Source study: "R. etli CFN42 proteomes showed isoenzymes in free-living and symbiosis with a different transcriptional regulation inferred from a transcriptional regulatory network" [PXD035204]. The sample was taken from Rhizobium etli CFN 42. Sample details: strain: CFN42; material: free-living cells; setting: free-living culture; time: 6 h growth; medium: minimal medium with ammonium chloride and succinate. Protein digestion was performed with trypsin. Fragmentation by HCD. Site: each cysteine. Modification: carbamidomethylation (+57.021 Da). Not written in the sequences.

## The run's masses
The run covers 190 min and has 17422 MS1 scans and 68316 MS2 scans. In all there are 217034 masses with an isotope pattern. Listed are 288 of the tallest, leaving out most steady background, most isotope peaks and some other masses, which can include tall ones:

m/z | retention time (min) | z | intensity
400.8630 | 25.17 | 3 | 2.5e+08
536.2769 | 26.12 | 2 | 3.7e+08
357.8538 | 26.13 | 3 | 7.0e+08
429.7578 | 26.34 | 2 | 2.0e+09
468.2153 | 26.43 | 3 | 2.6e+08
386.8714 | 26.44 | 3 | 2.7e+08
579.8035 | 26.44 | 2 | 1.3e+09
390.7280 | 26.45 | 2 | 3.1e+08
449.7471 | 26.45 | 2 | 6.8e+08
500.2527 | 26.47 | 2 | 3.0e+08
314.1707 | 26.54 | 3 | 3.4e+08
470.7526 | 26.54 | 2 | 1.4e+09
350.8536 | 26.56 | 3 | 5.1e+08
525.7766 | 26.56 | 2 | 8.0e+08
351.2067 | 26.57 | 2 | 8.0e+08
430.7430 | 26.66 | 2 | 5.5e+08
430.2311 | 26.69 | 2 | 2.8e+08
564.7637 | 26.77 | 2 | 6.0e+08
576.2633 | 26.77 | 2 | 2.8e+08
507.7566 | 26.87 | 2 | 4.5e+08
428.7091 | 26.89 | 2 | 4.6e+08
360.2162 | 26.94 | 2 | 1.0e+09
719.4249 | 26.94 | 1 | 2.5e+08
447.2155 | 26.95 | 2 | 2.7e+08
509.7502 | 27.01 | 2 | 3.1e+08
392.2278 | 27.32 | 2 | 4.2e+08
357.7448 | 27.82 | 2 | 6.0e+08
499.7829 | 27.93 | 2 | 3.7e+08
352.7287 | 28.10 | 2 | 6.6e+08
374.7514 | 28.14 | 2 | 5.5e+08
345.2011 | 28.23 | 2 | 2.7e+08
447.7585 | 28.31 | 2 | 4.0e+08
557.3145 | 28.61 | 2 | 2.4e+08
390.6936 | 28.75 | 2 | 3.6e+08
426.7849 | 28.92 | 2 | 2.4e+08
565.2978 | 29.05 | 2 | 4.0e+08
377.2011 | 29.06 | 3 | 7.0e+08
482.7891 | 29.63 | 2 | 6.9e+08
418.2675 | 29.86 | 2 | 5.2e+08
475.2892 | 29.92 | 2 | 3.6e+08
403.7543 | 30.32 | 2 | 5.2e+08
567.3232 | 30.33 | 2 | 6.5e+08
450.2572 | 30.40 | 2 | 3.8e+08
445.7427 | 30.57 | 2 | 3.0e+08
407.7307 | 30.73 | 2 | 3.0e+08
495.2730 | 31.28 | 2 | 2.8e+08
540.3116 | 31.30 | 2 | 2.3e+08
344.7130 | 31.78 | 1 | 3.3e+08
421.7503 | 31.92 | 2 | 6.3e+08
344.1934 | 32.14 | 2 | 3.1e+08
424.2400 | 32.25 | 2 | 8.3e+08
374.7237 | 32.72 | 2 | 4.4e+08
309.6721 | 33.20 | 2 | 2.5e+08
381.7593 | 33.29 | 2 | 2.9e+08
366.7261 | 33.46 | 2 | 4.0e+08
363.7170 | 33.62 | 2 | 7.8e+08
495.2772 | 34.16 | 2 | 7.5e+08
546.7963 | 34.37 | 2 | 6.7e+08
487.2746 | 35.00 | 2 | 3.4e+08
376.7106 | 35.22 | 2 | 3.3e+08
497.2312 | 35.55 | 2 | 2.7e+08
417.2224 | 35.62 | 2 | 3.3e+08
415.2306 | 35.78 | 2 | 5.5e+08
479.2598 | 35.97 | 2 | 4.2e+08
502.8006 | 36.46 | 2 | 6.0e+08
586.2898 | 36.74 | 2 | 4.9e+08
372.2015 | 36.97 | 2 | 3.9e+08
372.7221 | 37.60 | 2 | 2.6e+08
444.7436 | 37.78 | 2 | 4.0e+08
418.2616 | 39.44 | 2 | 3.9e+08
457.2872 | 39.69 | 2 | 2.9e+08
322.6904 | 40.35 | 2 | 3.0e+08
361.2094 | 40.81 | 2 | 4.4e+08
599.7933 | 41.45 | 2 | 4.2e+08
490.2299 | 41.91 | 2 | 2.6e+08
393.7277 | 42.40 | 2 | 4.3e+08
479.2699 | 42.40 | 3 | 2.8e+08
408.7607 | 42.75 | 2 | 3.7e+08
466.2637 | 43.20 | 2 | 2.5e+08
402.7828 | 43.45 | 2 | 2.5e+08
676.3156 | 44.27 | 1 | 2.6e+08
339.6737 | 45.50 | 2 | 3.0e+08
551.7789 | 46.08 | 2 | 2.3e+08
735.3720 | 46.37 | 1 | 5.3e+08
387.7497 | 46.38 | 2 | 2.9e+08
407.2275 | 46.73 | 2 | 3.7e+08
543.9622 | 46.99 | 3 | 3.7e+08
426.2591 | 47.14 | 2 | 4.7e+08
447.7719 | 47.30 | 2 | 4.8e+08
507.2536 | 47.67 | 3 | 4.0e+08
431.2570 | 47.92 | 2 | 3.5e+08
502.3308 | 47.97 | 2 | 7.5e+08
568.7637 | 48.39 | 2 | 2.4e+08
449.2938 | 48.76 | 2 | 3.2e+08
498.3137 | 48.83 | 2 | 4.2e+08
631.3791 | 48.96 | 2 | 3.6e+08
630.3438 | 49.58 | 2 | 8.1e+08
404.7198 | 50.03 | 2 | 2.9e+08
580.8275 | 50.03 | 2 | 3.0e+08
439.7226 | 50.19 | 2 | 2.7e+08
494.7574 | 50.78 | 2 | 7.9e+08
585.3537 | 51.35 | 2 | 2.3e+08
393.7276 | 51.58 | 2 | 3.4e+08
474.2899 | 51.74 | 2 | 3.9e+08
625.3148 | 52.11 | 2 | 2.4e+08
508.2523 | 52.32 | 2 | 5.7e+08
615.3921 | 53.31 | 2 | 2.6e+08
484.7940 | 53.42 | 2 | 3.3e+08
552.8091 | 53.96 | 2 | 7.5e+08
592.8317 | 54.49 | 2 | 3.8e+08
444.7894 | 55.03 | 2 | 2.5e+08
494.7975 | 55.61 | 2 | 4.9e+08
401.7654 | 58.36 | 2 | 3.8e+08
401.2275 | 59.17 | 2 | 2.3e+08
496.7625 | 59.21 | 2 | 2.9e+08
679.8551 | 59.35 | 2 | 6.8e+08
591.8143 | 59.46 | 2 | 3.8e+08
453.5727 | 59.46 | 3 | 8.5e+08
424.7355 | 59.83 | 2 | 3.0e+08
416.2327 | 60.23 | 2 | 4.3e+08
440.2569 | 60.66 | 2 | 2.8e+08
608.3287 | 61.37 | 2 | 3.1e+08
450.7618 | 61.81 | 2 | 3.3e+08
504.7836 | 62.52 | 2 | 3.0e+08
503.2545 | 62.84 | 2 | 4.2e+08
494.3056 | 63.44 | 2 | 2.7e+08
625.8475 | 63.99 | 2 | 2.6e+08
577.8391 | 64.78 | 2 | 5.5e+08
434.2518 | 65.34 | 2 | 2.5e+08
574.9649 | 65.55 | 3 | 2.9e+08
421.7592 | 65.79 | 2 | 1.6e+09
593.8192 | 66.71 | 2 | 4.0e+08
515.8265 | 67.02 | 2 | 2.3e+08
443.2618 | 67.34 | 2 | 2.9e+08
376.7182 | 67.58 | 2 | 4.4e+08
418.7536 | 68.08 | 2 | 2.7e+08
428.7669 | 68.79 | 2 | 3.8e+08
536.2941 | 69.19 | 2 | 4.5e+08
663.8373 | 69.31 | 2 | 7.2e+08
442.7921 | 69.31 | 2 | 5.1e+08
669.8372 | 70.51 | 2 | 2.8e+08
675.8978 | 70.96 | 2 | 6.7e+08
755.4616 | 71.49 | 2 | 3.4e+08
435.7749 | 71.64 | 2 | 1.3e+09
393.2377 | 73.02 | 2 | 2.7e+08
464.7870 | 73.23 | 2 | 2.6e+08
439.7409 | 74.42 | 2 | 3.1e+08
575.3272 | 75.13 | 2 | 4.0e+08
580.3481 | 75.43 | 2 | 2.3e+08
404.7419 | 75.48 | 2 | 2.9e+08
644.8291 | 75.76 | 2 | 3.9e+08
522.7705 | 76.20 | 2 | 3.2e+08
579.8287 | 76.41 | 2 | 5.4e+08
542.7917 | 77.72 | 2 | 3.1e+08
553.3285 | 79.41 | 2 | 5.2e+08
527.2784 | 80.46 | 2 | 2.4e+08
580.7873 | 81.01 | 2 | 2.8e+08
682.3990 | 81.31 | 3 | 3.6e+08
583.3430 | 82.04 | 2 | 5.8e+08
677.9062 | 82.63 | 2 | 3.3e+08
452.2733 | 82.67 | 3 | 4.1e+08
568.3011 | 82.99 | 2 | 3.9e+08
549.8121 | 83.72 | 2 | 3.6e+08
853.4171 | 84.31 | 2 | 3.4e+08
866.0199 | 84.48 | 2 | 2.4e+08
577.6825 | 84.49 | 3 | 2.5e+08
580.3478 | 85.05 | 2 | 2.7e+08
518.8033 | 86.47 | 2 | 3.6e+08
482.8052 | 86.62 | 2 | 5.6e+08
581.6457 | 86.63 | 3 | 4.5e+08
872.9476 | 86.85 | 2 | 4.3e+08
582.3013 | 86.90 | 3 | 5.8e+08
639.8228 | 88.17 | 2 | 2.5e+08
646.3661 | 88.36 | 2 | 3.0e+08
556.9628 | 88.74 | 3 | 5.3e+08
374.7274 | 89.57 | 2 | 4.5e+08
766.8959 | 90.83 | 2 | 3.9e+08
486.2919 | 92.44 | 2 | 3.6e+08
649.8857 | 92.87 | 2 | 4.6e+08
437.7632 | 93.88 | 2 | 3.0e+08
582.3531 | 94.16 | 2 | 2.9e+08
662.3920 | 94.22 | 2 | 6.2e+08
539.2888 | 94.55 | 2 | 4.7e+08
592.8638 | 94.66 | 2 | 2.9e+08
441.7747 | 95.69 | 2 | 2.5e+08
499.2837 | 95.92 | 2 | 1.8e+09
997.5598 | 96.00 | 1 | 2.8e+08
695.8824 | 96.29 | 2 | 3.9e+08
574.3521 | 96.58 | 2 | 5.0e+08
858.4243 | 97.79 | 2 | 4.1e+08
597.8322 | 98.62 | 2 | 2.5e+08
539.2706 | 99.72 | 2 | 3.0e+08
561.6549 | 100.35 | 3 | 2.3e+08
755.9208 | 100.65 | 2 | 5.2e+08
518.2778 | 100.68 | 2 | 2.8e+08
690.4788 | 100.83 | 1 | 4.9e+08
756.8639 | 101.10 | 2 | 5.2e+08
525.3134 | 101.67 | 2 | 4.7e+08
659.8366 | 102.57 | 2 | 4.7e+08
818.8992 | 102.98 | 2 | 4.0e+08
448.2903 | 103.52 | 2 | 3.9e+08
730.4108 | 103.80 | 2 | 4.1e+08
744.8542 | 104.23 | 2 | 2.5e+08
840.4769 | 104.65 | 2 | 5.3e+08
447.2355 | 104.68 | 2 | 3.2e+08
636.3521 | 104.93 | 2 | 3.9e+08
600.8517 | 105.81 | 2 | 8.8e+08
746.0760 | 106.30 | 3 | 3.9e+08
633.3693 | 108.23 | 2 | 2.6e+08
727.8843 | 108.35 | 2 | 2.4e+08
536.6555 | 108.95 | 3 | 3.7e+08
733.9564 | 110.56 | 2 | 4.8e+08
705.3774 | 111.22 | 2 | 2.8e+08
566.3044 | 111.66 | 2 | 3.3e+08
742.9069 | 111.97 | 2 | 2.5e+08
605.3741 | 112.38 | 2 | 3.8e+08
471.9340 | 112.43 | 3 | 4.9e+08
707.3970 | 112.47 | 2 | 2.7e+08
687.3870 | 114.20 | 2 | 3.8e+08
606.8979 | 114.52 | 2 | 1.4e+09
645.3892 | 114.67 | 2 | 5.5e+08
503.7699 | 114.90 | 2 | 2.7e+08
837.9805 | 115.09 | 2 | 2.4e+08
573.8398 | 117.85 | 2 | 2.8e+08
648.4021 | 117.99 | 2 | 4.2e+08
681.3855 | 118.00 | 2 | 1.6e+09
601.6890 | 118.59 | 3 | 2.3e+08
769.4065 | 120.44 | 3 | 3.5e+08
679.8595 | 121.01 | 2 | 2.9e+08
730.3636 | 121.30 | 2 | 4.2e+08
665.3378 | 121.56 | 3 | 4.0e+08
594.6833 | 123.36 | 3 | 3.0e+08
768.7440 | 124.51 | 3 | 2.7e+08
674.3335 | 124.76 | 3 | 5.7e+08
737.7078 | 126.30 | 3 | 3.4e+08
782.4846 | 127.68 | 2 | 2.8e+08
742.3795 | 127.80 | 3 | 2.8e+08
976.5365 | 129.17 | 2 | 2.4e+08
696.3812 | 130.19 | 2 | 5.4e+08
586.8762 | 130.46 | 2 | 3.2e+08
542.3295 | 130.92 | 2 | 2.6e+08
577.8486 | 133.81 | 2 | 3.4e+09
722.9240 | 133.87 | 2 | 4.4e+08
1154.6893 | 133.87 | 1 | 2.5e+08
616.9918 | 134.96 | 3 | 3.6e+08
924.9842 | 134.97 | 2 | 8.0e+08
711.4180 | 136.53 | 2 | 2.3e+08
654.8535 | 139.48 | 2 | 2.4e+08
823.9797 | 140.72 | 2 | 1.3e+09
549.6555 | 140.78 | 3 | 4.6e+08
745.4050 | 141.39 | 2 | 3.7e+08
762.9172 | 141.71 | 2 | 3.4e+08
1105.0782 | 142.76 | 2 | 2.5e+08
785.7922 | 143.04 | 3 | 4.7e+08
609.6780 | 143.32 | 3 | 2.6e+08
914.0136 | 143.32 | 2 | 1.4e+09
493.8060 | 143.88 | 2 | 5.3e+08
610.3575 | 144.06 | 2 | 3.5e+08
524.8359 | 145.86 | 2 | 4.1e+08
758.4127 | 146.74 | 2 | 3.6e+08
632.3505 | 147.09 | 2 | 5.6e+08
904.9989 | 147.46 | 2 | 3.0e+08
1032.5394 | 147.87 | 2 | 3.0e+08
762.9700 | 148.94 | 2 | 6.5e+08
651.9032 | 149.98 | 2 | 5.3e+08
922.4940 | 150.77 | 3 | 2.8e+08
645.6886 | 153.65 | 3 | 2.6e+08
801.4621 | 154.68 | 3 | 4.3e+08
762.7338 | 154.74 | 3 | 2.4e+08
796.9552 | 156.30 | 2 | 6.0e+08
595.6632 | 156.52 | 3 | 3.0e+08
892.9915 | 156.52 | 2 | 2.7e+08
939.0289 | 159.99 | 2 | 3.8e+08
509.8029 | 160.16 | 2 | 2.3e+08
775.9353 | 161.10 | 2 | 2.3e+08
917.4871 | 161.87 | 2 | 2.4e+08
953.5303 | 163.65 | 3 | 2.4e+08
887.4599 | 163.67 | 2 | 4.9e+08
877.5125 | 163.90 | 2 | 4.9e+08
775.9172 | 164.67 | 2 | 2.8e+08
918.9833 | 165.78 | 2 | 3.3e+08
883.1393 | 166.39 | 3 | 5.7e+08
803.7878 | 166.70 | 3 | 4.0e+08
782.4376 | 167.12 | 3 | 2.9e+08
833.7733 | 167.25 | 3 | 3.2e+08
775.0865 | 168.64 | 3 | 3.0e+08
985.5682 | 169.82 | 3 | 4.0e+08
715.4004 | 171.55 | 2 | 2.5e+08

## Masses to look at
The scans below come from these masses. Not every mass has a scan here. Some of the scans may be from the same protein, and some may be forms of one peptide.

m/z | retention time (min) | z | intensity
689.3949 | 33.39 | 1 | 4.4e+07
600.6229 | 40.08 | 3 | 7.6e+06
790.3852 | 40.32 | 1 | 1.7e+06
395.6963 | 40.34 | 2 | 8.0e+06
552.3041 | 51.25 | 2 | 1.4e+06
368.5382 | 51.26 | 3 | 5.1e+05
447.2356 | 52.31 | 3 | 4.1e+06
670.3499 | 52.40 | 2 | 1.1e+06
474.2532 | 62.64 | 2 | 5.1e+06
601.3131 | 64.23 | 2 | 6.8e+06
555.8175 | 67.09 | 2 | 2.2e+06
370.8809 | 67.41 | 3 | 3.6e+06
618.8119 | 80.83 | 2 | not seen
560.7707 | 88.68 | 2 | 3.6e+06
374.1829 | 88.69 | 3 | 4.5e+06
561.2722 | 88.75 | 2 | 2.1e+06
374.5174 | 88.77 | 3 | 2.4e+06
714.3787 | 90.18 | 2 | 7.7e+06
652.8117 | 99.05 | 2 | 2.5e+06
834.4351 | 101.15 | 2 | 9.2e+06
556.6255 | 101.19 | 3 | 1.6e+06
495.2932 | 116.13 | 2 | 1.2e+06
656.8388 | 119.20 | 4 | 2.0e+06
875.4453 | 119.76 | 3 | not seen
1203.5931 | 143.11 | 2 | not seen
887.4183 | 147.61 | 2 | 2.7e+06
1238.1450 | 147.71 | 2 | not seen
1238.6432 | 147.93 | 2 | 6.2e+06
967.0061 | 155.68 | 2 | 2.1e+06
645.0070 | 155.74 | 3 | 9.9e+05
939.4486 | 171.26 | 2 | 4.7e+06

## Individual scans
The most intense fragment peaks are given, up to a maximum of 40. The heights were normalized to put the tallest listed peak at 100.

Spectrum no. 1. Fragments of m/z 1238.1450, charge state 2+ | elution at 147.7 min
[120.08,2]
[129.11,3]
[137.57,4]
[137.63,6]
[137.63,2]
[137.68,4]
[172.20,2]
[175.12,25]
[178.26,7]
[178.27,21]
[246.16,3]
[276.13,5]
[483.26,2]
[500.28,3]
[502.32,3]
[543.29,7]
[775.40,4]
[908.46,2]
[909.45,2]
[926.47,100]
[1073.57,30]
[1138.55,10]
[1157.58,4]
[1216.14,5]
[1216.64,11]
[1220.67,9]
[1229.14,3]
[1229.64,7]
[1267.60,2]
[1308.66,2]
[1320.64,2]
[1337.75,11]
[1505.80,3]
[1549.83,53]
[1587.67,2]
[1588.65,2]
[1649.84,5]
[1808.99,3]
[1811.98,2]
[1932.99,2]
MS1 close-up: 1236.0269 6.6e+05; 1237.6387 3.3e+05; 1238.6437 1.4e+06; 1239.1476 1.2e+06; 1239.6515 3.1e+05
Best hit: TLDGRPGITALIEPDPTNNPLDR
Estimated confidence: fairly high, 90%
Protein: L-seryl-tRNA(Ser) selenium transferase protein (selA, Q2K0Y3)
Fragment assignments:
m/z 175.12: y1
m/z 483.26: y4-NH3
m/z 500.28: y4
m/z 543.29: b5
m/z 908.46: y8-H2O
m/z 909.45: y8-NH3
m/z 926.47: y8
m/z 1073.57: y20²⁺
m/z 1138.55: y10
m/z 1229.14: p-H2O²⁺
m/z 1229.64: p-NH3²⁺
m/z 1267.60: y11
m/z 1337.75: b13
m/z 1549.83: b15
m/z 1932.99: y18

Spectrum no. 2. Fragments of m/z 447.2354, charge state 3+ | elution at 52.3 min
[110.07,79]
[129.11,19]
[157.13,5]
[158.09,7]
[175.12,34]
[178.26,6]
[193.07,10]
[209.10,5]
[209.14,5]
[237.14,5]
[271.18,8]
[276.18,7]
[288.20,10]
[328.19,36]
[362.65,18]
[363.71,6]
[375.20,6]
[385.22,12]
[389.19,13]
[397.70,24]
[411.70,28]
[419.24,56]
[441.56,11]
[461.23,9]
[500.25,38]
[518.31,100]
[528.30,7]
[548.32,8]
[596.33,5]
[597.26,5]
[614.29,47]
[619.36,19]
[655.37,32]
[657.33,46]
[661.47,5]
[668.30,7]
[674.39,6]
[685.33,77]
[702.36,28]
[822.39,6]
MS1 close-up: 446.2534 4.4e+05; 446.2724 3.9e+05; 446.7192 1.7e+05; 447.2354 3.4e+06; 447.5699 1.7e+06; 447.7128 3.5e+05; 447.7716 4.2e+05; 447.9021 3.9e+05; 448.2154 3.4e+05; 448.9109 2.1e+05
Best hit: RLDDNAHVMLR
Estimated confidence: high, 99%
Protein: Probable oxidoreductase protein (RHE_CH03642, Q2K439)
Fragment assignments:
m/z 110.07: imm. H
m/z 158.09: y1-NH3
m/z 175.12: y1
m/z 209.10: internal AH
m/z 209.14: internal HV-CO
m/z 237.14: internal HV
m/z 271.18: y2-NH3
m/z 288.20: y2
m/z 328.19: y5²⁺
m/z 363.71: y6²⁺
m/z 385.22: b3
m/z 411.70: b7²⁺
m/z 419.24: y3
m/z 441.56: p-NH3³⁺
m/z 461.23: b8²⁺
m/z 500.25: b4
m/z 518.31: y4
m/z 597.26: b5-NH3
m/z 614.29: b5
m/z 655.37: y5
m/z 657.33: a6
m/z 668.30: b6-NH3
m/z 685.33: b6
m/z 822.39: b7

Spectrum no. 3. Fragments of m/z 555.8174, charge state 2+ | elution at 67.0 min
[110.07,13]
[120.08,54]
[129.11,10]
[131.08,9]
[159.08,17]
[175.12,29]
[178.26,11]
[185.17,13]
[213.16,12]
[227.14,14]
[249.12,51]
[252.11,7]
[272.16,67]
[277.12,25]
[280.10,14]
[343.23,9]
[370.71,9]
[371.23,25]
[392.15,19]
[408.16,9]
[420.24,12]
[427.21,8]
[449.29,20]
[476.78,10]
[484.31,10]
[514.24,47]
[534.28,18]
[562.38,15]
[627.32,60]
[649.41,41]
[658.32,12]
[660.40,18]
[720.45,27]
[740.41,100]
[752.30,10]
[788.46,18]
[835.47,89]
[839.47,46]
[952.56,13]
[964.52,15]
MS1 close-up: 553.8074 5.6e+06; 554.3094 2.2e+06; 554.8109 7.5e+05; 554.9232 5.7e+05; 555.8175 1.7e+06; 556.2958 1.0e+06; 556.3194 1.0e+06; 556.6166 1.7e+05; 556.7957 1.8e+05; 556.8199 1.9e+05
Best hit: SALVLISHDR
Estimated confidence: high, 99%
Protein: ABC transporter, ATP-binding protein (RHE_CH04031, Q2K311)
Fragment assignments:
m/z 110.07: imm. H
m/z 131.08: a2
m/z 159.08: b2
m/z 175.12: y1
m/z 185.17: internal LV-CO
m/z 213.16: internal LV
m/z 272.16: b3
m/z 343.23: a4
m/z 370.71: y6²⁺
m/z 371.23: b4
m/z 420.24: y7²⁺
m/z 427.21: y3
m/z 476.78: y8²⁺
m/z 484.31: b5
m/z 514.24: y4
m/z 627.32: y5
m/z 740.41: y6
m/z 839.47: y7
m/z 952.56: y8

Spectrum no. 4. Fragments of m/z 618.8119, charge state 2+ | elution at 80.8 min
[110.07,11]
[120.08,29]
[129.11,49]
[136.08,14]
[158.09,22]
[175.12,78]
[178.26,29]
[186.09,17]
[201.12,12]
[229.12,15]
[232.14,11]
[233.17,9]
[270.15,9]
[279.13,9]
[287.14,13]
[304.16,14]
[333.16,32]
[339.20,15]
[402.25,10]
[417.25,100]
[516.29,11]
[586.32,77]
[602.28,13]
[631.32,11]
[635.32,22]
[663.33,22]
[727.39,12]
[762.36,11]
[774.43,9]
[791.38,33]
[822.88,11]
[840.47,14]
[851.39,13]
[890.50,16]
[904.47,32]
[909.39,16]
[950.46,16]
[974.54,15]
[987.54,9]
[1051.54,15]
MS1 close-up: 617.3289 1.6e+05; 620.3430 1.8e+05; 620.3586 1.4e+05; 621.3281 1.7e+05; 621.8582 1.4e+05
Best hit: NAFLQNM(ox)GIGR
Estimated confidence: high, 98%
Protein: L-seryl-tRNA(Ser) selenium transferase protein (selA, Q2K0Y3)
Fragment assignments:
m/z 120.08: imm. F
m/z 158.09: a2
m/z 175.12: y1
m/z 186.09: b2
m/z 232.14: y2
m/z 333.16: b3
m/z 402.25: y4
m/z 663.33: y6
m/z 727.39: y7-CH4SO
m/z 791.38: y7
m/z 840.47: y8-CH4SO
m/z 904.47: y8
m/z 987.54: y9-CH4SO
m/z 1051.54: y9

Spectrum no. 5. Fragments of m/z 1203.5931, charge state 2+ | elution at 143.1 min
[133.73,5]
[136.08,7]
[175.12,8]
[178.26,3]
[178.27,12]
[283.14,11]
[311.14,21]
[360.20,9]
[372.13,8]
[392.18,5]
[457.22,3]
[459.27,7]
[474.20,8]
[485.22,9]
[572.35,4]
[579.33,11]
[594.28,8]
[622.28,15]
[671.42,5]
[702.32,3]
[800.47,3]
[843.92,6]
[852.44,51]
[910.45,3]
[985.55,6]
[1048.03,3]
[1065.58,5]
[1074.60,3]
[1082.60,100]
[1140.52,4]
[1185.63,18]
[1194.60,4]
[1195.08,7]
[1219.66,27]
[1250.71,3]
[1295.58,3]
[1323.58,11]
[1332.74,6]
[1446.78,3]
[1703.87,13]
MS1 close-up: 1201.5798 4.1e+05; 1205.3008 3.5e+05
Best hit: YFYLDPCNLHPGQEVIVANR isolated at M+1
Estimated confidence: high, 99%
Protein: L-seryl-tRNA(Ser) selenium transferase protein (selA, Q2K0Y3)
Fragment assignments:
m/z 136.08: imm. Y
m/z 175.12: y1
m/z 283.14: a2
m/z 311.14: b2
m/z 360.20: y3
m/z 372.13: internal PCN
m/z 392.18: internal YLD
m/z 459.27: y4
m/z 474.20: b3
m/z 485.22: internal PCNL
m/z 572.35: y5
m/z 622.28: internal PCNLH
m/z 671.42: y6
m/z 702.32: b5
m/z 800.47: y7
m/z 843.92: y15-NH3²⁺
m/z 852.44: y15²⁺
m/z 985.55: y9
m/z 1048.03: y18²⁺
m/z 1065.58: y10-NH3
m/z 1082.60: y10
m/z 1219.66: y11
m/z 1295.58: a10
m/z 1323.58: b10
m/z 1332.74: y12
m/z 1446.78: y13
m/z 1703.87: y15

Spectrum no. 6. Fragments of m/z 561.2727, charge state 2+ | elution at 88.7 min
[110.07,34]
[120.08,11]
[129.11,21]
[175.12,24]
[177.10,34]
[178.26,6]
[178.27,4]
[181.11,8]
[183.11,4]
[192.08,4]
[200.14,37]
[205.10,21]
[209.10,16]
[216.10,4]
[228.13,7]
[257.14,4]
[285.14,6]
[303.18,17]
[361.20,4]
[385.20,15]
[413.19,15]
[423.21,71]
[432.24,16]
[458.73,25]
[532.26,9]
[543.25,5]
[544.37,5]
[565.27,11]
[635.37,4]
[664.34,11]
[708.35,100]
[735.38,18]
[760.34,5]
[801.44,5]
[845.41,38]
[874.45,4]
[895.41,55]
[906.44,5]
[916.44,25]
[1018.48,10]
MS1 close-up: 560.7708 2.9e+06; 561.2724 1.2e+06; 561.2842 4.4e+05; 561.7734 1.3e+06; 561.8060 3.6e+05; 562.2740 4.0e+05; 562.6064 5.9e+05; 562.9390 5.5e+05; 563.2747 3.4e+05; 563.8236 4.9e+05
Best hit: GFAHFEAWR isolated at M+1
Estimated confidence: high, 99%
Protein: ABC transporter, ATP-binding protein (RHE_CH04031, Q2K311)
Fragment assignments:
m/z 110.07: imm. H
m/z 120.08: imm. F
m/z 175.12: y1
m/z 177.10: a2
m/z 181.11: internal AH-CO
m/z 205.10: b2
m/z 209.10: internal AH
m/z 257.14: internal HF-CO
m/z 285.14: internal HF
m/z 361.20: y2
m/z 385.20: a4
m/z 413.19: b4
m/z 423.21: y6²⁺
m/z 432.24: y3
m/z 458.73: y7²⁺
m/z 532.26: y8²⁺
m/z 708.35: y5
m/z 760.34: b7
m/z 845.41: y6
m/z 916.44: y7

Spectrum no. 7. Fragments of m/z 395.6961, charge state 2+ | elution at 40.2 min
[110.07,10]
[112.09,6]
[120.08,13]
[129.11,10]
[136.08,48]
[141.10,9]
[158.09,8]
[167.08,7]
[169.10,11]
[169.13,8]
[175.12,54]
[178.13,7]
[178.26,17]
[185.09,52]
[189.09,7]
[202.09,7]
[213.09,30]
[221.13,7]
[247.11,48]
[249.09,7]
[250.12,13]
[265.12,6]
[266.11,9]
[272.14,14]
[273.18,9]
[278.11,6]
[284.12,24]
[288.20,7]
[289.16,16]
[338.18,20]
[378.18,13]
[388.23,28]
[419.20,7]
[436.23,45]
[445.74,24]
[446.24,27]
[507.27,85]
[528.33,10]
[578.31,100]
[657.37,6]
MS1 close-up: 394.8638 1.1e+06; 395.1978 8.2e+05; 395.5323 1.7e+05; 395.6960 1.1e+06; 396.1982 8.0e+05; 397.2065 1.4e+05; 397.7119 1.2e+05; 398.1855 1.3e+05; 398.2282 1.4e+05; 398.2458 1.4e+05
Best hit: DPAAFNR
Estimated confidence: high, 99%
Protein: ABC transporter, ATP-binding protein (RHE_CH04031, Q2K311)
Fragment assignments:
m/z 112.09: imm. R-NH3
m/z 120.08: imm. F
m/z 141.10: internal PA-CO
m/z 158.09: y1-NH3
m/z 169.10: internal PA
m/z 175.12: y1
m/z 185.09: a2
m/z 213.09: b2
m/z 266.11: b3-H2O
m/z 272.14: y2-NH3
m/z 284.12: b3
m/z 289.16: y2
m/z 338.18: y6²⁺
m/z 419.20: y3-NH3
m/z 436.23: y3
m/z 507.27: y4
m/z 578.31: y5

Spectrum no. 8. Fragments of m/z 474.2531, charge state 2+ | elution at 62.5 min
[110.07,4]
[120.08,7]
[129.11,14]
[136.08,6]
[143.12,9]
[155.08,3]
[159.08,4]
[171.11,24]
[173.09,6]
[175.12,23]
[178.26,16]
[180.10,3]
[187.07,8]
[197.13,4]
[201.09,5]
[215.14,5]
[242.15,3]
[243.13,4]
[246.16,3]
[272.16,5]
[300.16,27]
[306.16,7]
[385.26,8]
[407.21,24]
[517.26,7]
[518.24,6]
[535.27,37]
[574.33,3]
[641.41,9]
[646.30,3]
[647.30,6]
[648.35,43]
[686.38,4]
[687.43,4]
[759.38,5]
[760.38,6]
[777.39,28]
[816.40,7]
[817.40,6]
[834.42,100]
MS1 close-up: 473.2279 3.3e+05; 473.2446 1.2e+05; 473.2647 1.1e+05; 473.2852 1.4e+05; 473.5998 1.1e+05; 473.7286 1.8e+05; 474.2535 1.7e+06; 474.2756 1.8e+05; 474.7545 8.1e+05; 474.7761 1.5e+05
Best hit: LGELQTMR
Estimated confidence: high, 99%
Protein: ABC transporter, ATP-binding protein (RHE_CH04031, Q2K311)
Fragment assignments:
m/z 143.12: a2
m/z 159.08: internal GE-CO
m/z 171.11: b2
m/z 175.12: y1
m/z 187.07: internal GE
m/z 215.14: internal EL-CO
m/z 242.15: internal LQ
m/z 243.13: internal EL
m/z 272.16: a3
m/z 300.16: b3
m/z 306.16: y2
m/z 407.21: y3
m/z 517.26: y4-H2O
m/z 518.24: y4-NH3
m/z 535.27: y4
m/z 648.35: y5
m/z 759.38: y6-H2O
m/z 777.39: y6
m/z 816.40: y7-H2O
m/z 834.42: y7

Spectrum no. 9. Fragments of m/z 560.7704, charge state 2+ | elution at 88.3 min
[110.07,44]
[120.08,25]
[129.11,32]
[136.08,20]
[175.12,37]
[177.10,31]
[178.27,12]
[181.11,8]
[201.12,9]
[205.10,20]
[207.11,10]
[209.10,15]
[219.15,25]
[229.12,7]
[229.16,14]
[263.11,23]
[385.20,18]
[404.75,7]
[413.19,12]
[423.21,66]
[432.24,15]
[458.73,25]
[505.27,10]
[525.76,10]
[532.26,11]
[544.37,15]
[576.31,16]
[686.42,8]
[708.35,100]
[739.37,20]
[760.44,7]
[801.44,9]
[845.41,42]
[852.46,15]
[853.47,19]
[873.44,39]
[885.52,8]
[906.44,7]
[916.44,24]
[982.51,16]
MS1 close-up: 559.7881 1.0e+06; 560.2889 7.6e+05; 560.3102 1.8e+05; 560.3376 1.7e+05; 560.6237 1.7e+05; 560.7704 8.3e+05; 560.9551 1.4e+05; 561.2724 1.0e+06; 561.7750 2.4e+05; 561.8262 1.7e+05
Best hit: GFAHFEAWR
Estimated confidence: high, 99%
Protein: ABC transporter, ATP-binding protein (RHE_CH04031, Q2K311)
Fragment assignments:
m/z 110.07: imm. H
m/z 120.08: imm. F
m/z 175.12: y1
m/z 177.10: a2
m/z 181.11: internal AH-CO
m/z 205.10: b2
m/z 209.10: internal AH
m/z 385.20: a4
m/z 413.19: b4
m/z 423.21: y6²⁺
m/z 432.24: y3
m/z 458.73: y7²⁺
m/z 532.26: y8²⁺
m/z 708.35: y5
m/z 845.41: y6
m/z 916.44: y7

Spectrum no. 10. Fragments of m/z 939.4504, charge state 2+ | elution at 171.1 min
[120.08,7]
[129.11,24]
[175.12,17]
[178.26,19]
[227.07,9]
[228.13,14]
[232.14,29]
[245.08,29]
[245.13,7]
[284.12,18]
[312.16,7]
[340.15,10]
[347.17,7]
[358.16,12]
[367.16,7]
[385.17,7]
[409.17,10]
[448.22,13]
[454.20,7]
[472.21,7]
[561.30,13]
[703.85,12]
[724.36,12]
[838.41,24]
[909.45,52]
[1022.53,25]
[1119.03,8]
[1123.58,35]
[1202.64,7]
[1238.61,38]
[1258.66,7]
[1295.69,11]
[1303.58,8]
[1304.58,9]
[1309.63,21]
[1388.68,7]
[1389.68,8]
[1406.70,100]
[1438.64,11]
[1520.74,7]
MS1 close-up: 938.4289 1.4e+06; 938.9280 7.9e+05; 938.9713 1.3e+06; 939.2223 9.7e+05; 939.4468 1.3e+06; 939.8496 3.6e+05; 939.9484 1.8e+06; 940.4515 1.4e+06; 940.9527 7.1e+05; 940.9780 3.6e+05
Best hit: EDLNPADTLANYLTDGR
Estimated confidence: high, 99%
Protein: ABC transporter, ATP-binding protein (RHE_CH04031, Q2K311)
Fragment assignments:
m/z 175.12: y1
m/z 227.07: b2-H2O
m/z 228.13: internal LN
m/z 232.14: y2
m/z 245.08: b2
m/z 284.12: internal PAD
m/z 340.15: b3-H2O
m/z 347.17: y3
m/z 358.16: b3
m/z 385.17: internal PADT
m/z 448.22: y4
m/z 454.20: b4-H2O
m/z 472.21: b4
m/z 561.30: y5
m/z 703.85: y13²⁺
m/z 724.36: y6
m/z 838.41: y7
m/z 909.45: y8
m/z 1022.53: y9
m/z 1123.58: y10
m/z 1238.61: y11
m/z 1309.63: y12
m/z 1388.68: y13-H2O
m/z 1389.68: y13-NH3
m/z 1406.70: y13
m/z 1520.74: y14

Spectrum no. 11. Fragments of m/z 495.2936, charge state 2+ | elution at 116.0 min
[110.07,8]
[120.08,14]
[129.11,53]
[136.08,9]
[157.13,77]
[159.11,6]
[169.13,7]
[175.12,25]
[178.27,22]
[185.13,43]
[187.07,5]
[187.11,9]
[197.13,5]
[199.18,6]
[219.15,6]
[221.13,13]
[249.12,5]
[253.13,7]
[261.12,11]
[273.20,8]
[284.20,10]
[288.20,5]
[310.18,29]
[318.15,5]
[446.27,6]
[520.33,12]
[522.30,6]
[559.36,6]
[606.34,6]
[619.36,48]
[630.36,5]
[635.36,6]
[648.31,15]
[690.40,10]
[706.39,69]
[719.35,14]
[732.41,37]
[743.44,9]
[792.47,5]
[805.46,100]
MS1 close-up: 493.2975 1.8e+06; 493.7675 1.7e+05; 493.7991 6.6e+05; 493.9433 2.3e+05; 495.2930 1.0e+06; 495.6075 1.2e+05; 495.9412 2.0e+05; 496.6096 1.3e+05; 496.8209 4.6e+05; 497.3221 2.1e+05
Best hit: AIVSPFSIR
Estimated confidence: high, 99%
Protein: ABC transporter, ATP-binding protein (RHE_CH04031, Q2K311)
Fragment assignments:
m/z 120.08: imm. F
m/z 157.13: a2
m/z 159.11: internal VS-CO
m/z 175.12: y1
m/z 185.13: b2
m/z 187.11: internal VS
m/z 284.20: b3
m/z 288.20: y2
m/z 310.18: y5²⁺
m/z 522.30: y4
m/z 619.36: y5
m/z 706.39: y6
m/z 805.46: y7

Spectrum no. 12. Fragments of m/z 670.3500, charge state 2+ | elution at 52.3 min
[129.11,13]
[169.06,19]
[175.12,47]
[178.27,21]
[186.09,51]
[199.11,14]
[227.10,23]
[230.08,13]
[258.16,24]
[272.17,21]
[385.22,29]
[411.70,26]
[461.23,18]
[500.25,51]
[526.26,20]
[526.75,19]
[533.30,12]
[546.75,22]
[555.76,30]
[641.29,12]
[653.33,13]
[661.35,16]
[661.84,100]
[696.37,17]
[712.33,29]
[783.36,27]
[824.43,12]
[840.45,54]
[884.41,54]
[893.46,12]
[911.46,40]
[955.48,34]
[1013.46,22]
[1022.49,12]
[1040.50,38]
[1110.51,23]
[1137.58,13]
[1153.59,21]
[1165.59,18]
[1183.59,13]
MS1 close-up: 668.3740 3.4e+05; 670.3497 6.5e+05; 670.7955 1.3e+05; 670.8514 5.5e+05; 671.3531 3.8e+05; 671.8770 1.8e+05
The same neutral mass as scan 2, at another charge and at about the same time. The peaks in common include that scan's b3, b4, b7²⁺, b8²⁺ and y1.
Best hit: RLDDNAHVMLR
Estimated confidence: high, 99%
Protein: Probable oxidoreductase protein (RHE_CH03642, Q2K439)
Fragment assignments:
m/z 175.12: y1
m/z 186.09: internal NA
m/z 385.22: b3
m/z 411.70: b7²⁺
m/z 461.23: b8²⁺
m/z 500.25: b4
m/z 526.75: b9²⁺
m/z 661.35: p-H2O²⁺
m/z 661.84: p-NH3²⁺
m/z 840.45: y7
m/z 955.48: y8
m/z 1137.58: a10
m/z 1165.59: b10
m/z 1183.59: y10
Likely interfering peptide: DNPETAADYTSR [z=2] - b2 230.08, y4 526.26, y5 641.29, y6 712.33, y7 783.36, y8 884.41, y9 1013.46, y10 1110.51

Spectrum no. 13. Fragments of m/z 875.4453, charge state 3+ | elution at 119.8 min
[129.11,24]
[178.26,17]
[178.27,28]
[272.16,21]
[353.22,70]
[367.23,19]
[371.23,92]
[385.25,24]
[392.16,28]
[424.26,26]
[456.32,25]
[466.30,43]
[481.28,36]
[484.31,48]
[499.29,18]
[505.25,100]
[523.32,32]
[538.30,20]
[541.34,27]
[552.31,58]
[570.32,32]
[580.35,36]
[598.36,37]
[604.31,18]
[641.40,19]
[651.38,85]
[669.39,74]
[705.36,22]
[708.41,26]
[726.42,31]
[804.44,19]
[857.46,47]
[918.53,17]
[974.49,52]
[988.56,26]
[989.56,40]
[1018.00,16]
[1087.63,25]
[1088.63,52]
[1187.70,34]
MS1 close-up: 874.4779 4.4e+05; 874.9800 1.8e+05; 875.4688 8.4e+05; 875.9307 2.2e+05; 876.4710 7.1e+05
Best hit: VTYLLSHLGLTGEEHPSTLSGGEAR
Estimated confidence: low, 60%
Other candidates: another sequence or form (low, 40%)
Protein: ABC transporter, ATP-binding protein (RHE_CH04031, Q2K311), if the peptide is right
Fragment assignments:
m/z 974.49: y10
m/z 1018.00: y20²⁺

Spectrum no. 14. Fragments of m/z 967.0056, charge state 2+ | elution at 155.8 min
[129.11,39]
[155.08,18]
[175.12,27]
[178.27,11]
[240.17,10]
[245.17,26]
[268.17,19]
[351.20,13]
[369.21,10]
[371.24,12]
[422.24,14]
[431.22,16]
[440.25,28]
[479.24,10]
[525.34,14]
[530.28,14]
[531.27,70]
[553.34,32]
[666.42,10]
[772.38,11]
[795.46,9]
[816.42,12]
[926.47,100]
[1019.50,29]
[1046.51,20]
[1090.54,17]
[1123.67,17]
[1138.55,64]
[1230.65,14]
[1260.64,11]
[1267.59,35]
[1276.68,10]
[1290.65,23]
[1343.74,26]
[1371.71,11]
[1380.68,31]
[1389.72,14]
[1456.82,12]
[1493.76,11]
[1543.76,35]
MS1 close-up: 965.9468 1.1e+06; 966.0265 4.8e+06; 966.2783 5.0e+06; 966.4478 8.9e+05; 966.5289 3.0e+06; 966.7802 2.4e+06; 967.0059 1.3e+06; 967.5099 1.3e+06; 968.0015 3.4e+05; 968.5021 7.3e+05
Compared with scan 1, this peptide measures about 542.28 Da lighter. The peaks in common include that scan's y1, y8, y10 and y11. Shifted by that mass: that scan's b13 to 795.46 (b8 here).
Best hit: PGITALIEPDPTNNPLDR
Estimated confidence: high, 99%
Protein: L-seryl-tRNA(Ser) selenium transferase protein (selA, Q2K0Y3)
Fragment assignments:
m/z 155.08: b2
m/z 175.12: y1
m/z 240.17: a3
m/z 268.17: b3
m/z 351.20: b4-H2O
m/z 369.21: b4
m/z 422.24: b5-H2O
m/z 440.25: b5
m/z 525.34: a6
m/z 553.34: b6
m/z 666.42: b7
m/z 795.46: b8
m/z 926.47: y8
m/z 1138.55: y10
m/z 1267.59: y11
m/z 1380.68: y12
m/z 1493.76: y13

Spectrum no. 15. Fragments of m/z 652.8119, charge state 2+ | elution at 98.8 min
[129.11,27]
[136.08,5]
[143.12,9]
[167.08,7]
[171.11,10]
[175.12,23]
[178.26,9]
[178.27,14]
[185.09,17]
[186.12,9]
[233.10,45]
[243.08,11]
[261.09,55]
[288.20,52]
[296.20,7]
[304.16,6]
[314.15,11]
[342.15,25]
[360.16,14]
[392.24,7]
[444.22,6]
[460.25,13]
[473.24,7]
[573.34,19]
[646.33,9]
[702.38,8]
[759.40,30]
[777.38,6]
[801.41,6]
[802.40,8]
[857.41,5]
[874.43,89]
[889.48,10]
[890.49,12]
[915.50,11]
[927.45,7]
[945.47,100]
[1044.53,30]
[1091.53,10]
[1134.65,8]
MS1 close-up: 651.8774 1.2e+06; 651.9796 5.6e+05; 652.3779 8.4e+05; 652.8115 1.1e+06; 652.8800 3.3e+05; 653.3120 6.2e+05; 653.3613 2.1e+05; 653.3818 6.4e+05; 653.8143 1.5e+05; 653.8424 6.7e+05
Best hit: EMVAN(deam)GELGDIR
Estimated confidence: high, 99%
Protein: Probable oxidoreductase protein (RHE_CH03642, Q2K439)
Fragment assignments:
m/z 143.12: internal VA-CO
m/z 171.11: internal VA
m/z 175.12: y1
m/z 233.10: a2
m/z 243.08: b2-H2O
m/z 261.09: b2
m/z 288.20: y2
m/z 342.15: b3-H2O
m/z 360.16: b3
m/z 460.25: y4
m/z 473.24: y9²⁺
m/z 573.34: y5
m/z 702.38: y6
m/z 759.40: y7
m/z 857.41: y8-NH3
m/z 874.43: y8
m/z 927.45: y9-H2O
m/z 945.47: y9
m/z 1044.53: y10

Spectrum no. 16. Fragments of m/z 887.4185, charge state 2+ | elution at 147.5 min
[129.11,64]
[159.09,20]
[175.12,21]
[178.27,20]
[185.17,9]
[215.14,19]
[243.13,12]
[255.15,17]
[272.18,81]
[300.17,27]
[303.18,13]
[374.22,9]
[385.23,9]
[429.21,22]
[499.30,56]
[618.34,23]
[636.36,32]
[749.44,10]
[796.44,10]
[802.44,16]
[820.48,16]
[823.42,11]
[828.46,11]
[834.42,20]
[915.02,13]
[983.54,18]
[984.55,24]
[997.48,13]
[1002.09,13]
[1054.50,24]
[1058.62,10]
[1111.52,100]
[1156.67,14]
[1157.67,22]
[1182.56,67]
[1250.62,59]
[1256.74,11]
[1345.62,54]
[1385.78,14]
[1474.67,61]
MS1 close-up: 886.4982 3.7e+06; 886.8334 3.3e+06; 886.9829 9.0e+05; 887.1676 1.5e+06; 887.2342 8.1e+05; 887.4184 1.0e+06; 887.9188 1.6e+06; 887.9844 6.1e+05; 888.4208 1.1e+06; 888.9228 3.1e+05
Best hit: WIEYAGGYTDMLAQR
Estimated confidence: high, 99%
Protein: ABC transporter, ATP-binding protein (RHE_CH04031, Q2K311)
Fragment assignments:
m/z 159.09: imm. W
m/z 175.12: y1
m/z 215.14: internal IE-CO
m/z 243.13: internal IE
m/z 272.18: a2
m/z 300.17: b2
m/z 303.18: y2
m/z 374.22: y3
m/z 429.21: b3
m/z 618.34: y5
m/z 834.42: y7
m/z 997.48: y8
m/z 1054.50: y9
m/z 1111.52: y10
m/z 1182.56: y11
m/z 1345.62: y12
m/z 1474.67: y13

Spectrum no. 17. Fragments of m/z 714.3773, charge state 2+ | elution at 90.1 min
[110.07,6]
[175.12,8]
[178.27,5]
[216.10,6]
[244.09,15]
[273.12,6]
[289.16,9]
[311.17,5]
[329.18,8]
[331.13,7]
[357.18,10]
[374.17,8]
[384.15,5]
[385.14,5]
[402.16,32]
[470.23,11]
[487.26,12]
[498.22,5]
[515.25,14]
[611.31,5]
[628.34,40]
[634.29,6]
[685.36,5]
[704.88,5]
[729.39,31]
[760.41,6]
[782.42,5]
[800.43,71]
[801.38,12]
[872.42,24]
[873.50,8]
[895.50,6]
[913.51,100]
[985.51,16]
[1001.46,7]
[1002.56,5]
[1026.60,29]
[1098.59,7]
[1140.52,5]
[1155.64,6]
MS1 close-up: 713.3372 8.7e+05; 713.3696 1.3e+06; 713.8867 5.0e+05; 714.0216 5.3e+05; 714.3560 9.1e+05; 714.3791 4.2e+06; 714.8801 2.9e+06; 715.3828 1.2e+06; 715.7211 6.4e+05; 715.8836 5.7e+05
Best hit: ASNEIIATPIENR
Estimated confidence: high, 99%
Protein: L-seryl-tRNA(Ser) selenium transferase protein (selA, Q2K0Y3)
Fragment assignments:
m/z 175.12: y1
m/z 216.10: internal NE-CO
m/z 244.09: internal NE
m/z 273.12: b3
m/z 289.16: y2
m/z 331.13: internal SNE
m/z 357.18: internal NEI
m/z 374.17: a4
m/z 384.15: b4-H2O
m/z 385.14: b4-NH3
m/z 402.16: b4
m/z 498.22: b5-NH3
m/z 515.25: b5
m/z 729.39: y6
m/z 895.50: y8-H2O
m/z 913.51: y8
m/z 1026.60: y9
m/z 1155.64: y10

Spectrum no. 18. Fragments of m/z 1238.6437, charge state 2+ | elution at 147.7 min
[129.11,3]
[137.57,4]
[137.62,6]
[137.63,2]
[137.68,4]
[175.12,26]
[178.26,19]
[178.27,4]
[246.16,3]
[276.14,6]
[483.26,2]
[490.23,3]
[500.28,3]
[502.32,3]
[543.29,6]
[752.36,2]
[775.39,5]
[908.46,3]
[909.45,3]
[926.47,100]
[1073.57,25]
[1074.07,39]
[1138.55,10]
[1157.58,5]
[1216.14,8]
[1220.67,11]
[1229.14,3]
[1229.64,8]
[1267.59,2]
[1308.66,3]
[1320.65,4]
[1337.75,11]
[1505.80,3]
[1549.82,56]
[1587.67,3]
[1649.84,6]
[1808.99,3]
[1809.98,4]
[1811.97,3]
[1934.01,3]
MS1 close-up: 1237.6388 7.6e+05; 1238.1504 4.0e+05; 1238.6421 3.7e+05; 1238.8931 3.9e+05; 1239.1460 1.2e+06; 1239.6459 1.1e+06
Best hit: TLDGRPGITALIEPDPTNNPLDR isolated at M+1
Estimated confidence: fairly high, 90%
Protein: L-seryl-tRNA(Ser) selenium transferase protein (selA, Q2K0Y3)
Fragment assignments:
m/z 175.12: y1
m/z 483.26: y4-NH3
m/z 500.28: y4
m/z 543.29: b5
m/z 908.46: y8-H2O
m/z 909.45: y8-NH3
m/z 926.47: y8
m/z 1073.57: y20²⁺
m/z 1074.07: y20²⁺ 13C
m/z 1138.55: y10
m/z 1229.14: p-H2O²⁺
m/z 1229.64: p-NH3²⁺
m/z 1267.59: y11
m/z 1337.75: b13
m/z 1549.82: b15

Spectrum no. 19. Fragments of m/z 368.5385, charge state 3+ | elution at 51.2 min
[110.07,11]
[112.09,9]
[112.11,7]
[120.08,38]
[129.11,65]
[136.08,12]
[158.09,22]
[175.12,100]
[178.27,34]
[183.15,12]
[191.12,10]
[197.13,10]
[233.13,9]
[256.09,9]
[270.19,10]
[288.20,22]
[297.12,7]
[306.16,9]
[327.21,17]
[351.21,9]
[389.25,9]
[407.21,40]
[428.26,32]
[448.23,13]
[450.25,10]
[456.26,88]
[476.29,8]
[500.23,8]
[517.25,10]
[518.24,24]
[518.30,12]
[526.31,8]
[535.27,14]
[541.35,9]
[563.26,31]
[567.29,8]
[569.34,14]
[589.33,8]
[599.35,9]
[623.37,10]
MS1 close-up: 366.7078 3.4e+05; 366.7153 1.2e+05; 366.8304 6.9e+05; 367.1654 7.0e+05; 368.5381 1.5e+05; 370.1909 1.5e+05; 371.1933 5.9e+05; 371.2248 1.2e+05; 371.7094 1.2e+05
Relative to scan 8, the neutral mass is about 156.10 Da heavier. The peaks in common include scan 8's y1, y2, y3 and y4. Moved by the same mass: that scan's b2 to 327.21 (b3 here), b3 to 456.26 (b4 here).
Best hit: RLGELQTMR
Estimated confidence: high, 99%
Protein: ABC transporter, ATP-binding protein (RHE_CH04031, Q2K311)
Fragment assignments:
m/z 112.09: imm. R-NH3
m/z 158.09: y1-NH3
m/z 175.12: y1
m/z 270.19: b2
m/z 306.16: y2
m/z 327.21: b3
m/z 407.21: y3
m/z 428.26: a4
m/z 456.26: b4
m/z 517.25: y4-H2O
m/z 518.24: y4-NH3
m/z 535.27: y4
m/z 541.35: a5
m/z 569.34: b5

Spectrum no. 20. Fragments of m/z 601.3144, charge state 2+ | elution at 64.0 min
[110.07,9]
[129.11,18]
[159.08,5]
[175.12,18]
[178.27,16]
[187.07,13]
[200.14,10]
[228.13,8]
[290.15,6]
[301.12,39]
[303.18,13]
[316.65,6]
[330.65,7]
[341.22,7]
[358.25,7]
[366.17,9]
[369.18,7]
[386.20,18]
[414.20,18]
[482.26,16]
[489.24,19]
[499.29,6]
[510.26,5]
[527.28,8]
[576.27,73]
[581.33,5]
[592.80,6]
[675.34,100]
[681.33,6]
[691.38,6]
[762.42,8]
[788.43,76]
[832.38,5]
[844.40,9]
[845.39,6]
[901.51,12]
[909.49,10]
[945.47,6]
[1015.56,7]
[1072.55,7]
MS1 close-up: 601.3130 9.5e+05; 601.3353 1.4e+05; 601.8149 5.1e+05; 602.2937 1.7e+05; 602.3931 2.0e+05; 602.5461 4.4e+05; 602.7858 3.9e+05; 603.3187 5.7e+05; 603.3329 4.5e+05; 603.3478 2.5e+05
Best hit: GENLLVSGEQR
Estimated confidence: high, 99%
Protein: ABC transporter, ATP-binding protein (RHE_CH04031, Q2K311)
Fragment assignments:
m/z 159.08: a2
m/z 175.12: y1
m/z 187.07: b2
m/z 200.14: internal NL-CO
m/z 228.13: internal NL
m/z 301.12: b3
m/z 303.18: y2
m/z 341.22: internal NLL
m/z 386.20: y7-NH3²⁺
m/z 414.20: b4
m/z 489.24: y4
m/z 499.29: a5
m/z 510.26: b5-NH3
m/z 527.28: b5
m/z 576.27: y5
m/z 592.80: p-NH3²⁺
m/z 675.34: y6
m/z 788.43: y7
m/z 901.51: y8
m/z 1015.56: y9

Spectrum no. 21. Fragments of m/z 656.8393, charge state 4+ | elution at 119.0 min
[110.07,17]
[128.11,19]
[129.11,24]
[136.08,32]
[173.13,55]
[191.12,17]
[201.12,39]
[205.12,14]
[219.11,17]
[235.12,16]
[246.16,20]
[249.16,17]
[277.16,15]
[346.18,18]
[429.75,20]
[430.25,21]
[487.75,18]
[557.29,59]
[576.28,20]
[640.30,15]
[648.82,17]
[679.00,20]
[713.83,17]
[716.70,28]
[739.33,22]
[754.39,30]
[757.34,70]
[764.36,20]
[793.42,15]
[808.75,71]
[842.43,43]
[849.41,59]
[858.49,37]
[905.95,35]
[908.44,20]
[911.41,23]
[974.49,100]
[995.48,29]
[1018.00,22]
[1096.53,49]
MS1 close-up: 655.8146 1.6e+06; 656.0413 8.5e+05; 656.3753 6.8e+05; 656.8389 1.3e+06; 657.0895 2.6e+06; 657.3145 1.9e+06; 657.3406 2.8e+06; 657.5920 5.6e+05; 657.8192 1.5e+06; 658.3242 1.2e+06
Best hit: VTYLLSHLGLTGEEHPSTLSGGEAR
Estimated confidence: high, 99%
Protein: ABC transporter, ATP-binding protein (RHE_CH04031, Q2K311)
Fragment assignments:
m/z 110.07: imm. H
m/z 136.08: imm. Y
m/z 173.13: a2
m/z 201.12: b2
m/z 235.12: internal HP
m/z 246.16: y2
m/z 249.16: internal YL-CO
m/z 277.16: internal YL
m/z 346.18: b3-H2O
m/z 487.75: y10²⁺
m/z 576.28: y6
m/z 679.00: y20³⁺
m/z 713.83: y14²⁺
m/z 716.70: y21³⁺
m/z 754.39: y22³⁺
m/z 764.36: y15²⁺
m/z 808.75: y23³⁺
m/z 842.43: y24³⁺
m/z 849.41: y17²⁺
m/z 905.95: y18²⁺
m/z 974.49: y10
m/z 1018.00: y20²⁺

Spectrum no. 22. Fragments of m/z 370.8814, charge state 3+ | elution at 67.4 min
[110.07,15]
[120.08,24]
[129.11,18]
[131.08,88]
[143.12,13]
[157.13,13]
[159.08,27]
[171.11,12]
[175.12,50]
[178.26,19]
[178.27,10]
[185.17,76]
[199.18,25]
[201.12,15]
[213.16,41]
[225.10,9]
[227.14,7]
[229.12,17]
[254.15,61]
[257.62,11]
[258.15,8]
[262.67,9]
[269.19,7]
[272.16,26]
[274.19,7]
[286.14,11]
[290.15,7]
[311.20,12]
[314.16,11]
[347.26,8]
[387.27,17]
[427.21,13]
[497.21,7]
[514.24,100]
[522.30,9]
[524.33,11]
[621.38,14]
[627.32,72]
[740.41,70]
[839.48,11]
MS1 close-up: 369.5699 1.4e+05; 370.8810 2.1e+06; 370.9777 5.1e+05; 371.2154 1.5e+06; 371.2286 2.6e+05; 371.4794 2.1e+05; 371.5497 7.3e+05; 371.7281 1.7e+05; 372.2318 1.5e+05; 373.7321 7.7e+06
The same neutral mass as scan 3, at another charge and at about the same time. The peaks in common include that scan's b2, b3, y1, y3, y4, y5, y6 and y7.
Best hit: SALVLISHDR
Estimated confidence: high, 99%
Protein: ABC transporter, ATP-binding protein (RHE_CH04031, Q2K311)
Fragment assignments:
m/z 110.07: imm. H
m/z 131.08: a2
m/z 159.08: b2
m/z 175.12: y1
m/z 185.17: internal LV-CO
m/z 201.12: internal IS
m/z 213.16: internal LV
m/z 225.10: internal SH
m/z 254.15: b3-H2O
m/z 257.62: y4²⁺
m/z 272.16: b3
m/z 290.15: y2
m/z 314.16: y5²⁺
m/z 427.21: y3
m/z 497.21: y4-NH3
m/z 514.24: y4
m/z 627.32: y5
m/z 740.41: y6
m/z 839.48: y7

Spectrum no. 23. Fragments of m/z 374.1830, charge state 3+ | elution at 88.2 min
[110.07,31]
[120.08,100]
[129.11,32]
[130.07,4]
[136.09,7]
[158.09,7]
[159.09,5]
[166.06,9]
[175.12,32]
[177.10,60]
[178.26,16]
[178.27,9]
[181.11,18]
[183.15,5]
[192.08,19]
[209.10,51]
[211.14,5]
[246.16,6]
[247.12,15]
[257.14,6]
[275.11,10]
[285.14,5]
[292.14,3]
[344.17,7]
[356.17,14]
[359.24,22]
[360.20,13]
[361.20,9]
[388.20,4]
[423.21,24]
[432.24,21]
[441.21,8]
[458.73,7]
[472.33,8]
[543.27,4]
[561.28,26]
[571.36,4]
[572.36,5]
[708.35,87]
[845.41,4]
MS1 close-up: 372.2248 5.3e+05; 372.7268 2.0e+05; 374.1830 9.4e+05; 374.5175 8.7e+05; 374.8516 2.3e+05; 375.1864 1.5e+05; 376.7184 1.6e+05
The same neutral mass as scan 9, at another charge and at about the same time. The peaks in common include that scan's y1, y3, y5, y6, y6²⁺ and y7²⁺.
Best hit: GFAHFEAWR
Estimated confidence: high, 99%
Protein: ABC transporter, ATP-binding protein (RHE_CH04031, Q2K311)
Fragment assignments:
m/z 110.07: imm. H
m/z 120.08: imm. F
m/z 158.09: y1-NH3
m/z 159.09: imm. W
m/z 175.12: y1
m/z 177.10: a2
m/z 181.11: internal AH-CO
m/z 209.10: internal AH
m/z 257.14: internal HF-CO
m/z 285.14: internal HF
m/z 344.17: y2-NH3
m/z 356.17: internal FAH
m/z 361.20: y2
m/z 423.21: y6²⁺
m/z 432.24: y3
m/z 458.73: y7²⁺
m/z 543.27: y4-H2O
m/z 561.28: y4
m/z 708.35: y5
m/z 845.41: y6

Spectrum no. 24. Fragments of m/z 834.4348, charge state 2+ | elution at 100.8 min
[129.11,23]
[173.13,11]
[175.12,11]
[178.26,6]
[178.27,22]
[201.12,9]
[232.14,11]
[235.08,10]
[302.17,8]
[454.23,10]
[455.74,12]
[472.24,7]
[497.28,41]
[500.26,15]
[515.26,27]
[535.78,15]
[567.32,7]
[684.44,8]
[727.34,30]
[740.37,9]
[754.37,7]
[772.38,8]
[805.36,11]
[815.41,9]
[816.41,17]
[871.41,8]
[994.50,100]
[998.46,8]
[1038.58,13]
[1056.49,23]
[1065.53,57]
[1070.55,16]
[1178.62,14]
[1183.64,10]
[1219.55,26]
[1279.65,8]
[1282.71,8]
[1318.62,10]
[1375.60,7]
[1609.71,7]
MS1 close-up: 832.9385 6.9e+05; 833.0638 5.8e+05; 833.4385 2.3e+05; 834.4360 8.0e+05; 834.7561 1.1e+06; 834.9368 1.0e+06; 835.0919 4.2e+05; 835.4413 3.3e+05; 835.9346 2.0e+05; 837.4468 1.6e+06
Best hit: TVTSTIAPAVPDAPDGR
Estimated confidence: high, 99%
Protein: ABC transporter, ATP-binding protein (RHE_CH04031, Q2K311)
Fragment assignments:
m/z 173.13: a2
m/z 175.12: y1
m/z 201.12: b2
m/z 232.14: y2
m/z 302.17: b3
m/z 472.24: b5-H2O
m/z 515.26: y5
m/z 727.34: y7
m/z 994.50: y10
m/z 1038.58: b11
m/z 1065.53: y11
m/z 1178.62: y12

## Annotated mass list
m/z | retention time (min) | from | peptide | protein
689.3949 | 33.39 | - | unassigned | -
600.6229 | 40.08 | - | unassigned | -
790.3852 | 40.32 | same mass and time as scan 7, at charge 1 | DPAAFNR | ABC transporter, ATP-binding protein (Q2K311)
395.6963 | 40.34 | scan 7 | DPAAFNR | ABC transporter, ATP-binding protein (Q2K311)
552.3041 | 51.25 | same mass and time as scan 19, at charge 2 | RLGELQTMR | ABC transporter, ATP-binding protein (Q2K311)
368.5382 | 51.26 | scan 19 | RLGELQTMR | ABC transporter, ATP-binding protein (Q2K311)
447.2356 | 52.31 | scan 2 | RLDDNAHVMLR | Probable oxidoreductase protein (Q2K439)
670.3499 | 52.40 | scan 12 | RLDDNAHVMLR | Probable oxidoreductase protein (Q2K439)
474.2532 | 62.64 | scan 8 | LGELQTMR | ABC transporter, ATP-binding protein (Q2K311)
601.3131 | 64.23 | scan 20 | GENLLVSGEQR | ABC transporter, ATP-binding protein (Q2K311)
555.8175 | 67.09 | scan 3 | SALVLISHDR | ABC transporter, ATP-binding protein (Q2K311)
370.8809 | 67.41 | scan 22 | SALVLISHDR | ABC transporter, ATP-binding protein (Q2K311)
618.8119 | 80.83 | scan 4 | NAFLQNM(ox)GIGR | selA
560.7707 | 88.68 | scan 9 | GFAHFEAWR | ABC transporter, ATP-binding protein (Q2K311)
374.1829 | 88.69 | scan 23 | GFAHFEAWR | ABC transporter, ATP-binding protein (Q2K311)
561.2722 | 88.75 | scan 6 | GFAHFEAWR isolated at M+1 | ABC transporter, ATP-binding protein (Q2K311)
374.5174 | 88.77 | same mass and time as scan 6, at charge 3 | GFAHFEAWR isolated at M+1 | ABC transporter, ATP-binding protein (Q2K311)
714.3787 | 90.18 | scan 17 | ASNEIIATPIENR | selA
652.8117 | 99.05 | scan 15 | EMVAN(deam)GELGDIR | Probable oxidoreductase protein (Q2K439)
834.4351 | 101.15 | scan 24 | TVTSTIAPAVPDAPDGR | ABC transporter, ATP-binding protein (Q2K311)
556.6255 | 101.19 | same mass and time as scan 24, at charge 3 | TVTSTIAPAVPDAPDGR | ABC transporter, ATP-binding protein (Q2K311)
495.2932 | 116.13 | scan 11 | AIVSPFSIR | ABC transporter, ATP-binding protein (Q2K311)
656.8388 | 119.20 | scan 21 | VTYLLSHLGLTGEEHPSTLSGGEAR | ABC transporter, ATP-binding protein (Q2K311)
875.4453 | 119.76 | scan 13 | VTYLLSHLGLTGEEHPSTLSGGEAR (uncertain) | ABC transporter, ATP-binding protein (Q2K311), if the peptide is right
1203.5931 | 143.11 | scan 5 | YFYLDPCNLHPGQEVIVANR isolated at M+1 | selA
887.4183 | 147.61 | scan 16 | WIEYAGGYTDMLAQR | ABC transporter, ATP-binding protein (Q2K311)
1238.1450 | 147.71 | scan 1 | TLDGRPGITALIEPDPTNNPLDR | selA
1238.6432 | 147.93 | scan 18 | TLDGRPGITALIEPDPTNNPLDR isolated at M+1 | selA
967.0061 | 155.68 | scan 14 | PGITALIEPDPTNNPLDR | selA
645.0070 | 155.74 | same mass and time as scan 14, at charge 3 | PGITALIEPDPTNNPLDR | selA
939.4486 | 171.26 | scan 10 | EDLNPADTLANYLTDGR | ABC transporter, ATP-binding protein (Q2K311)

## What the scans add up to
- Scans 1, 4, 5, 14, 17 and 18: 5 peptides of L-seryl-tRNA(Ser) selenium transferase protein (selA, Q2K0Y3). These scans cover residues 232-242, 283-305, 344-363 and 373-385 of its 398 residues.
- Scans 2, 12 and 15: 2 peptides of Probable oxidoreductase protein (RHE_CH03642, Q2K439). These scans cover residues 158-169 and 241-251 of its 395 residues.
- Scans 3, 6, 7, 8, 9, 10, 11, 16, 19, 20, 21, 22, 23 and 24: 11 peptides of ABC transporter, ATP-binding protein (RHE_CH04031, Q2K311). These scans cover residues 102-126, 167-176, 200-208, 247-255, 296-304, 355-382, 467-498 and 569-575 of its 606 residues. Scan 13 may belong here too.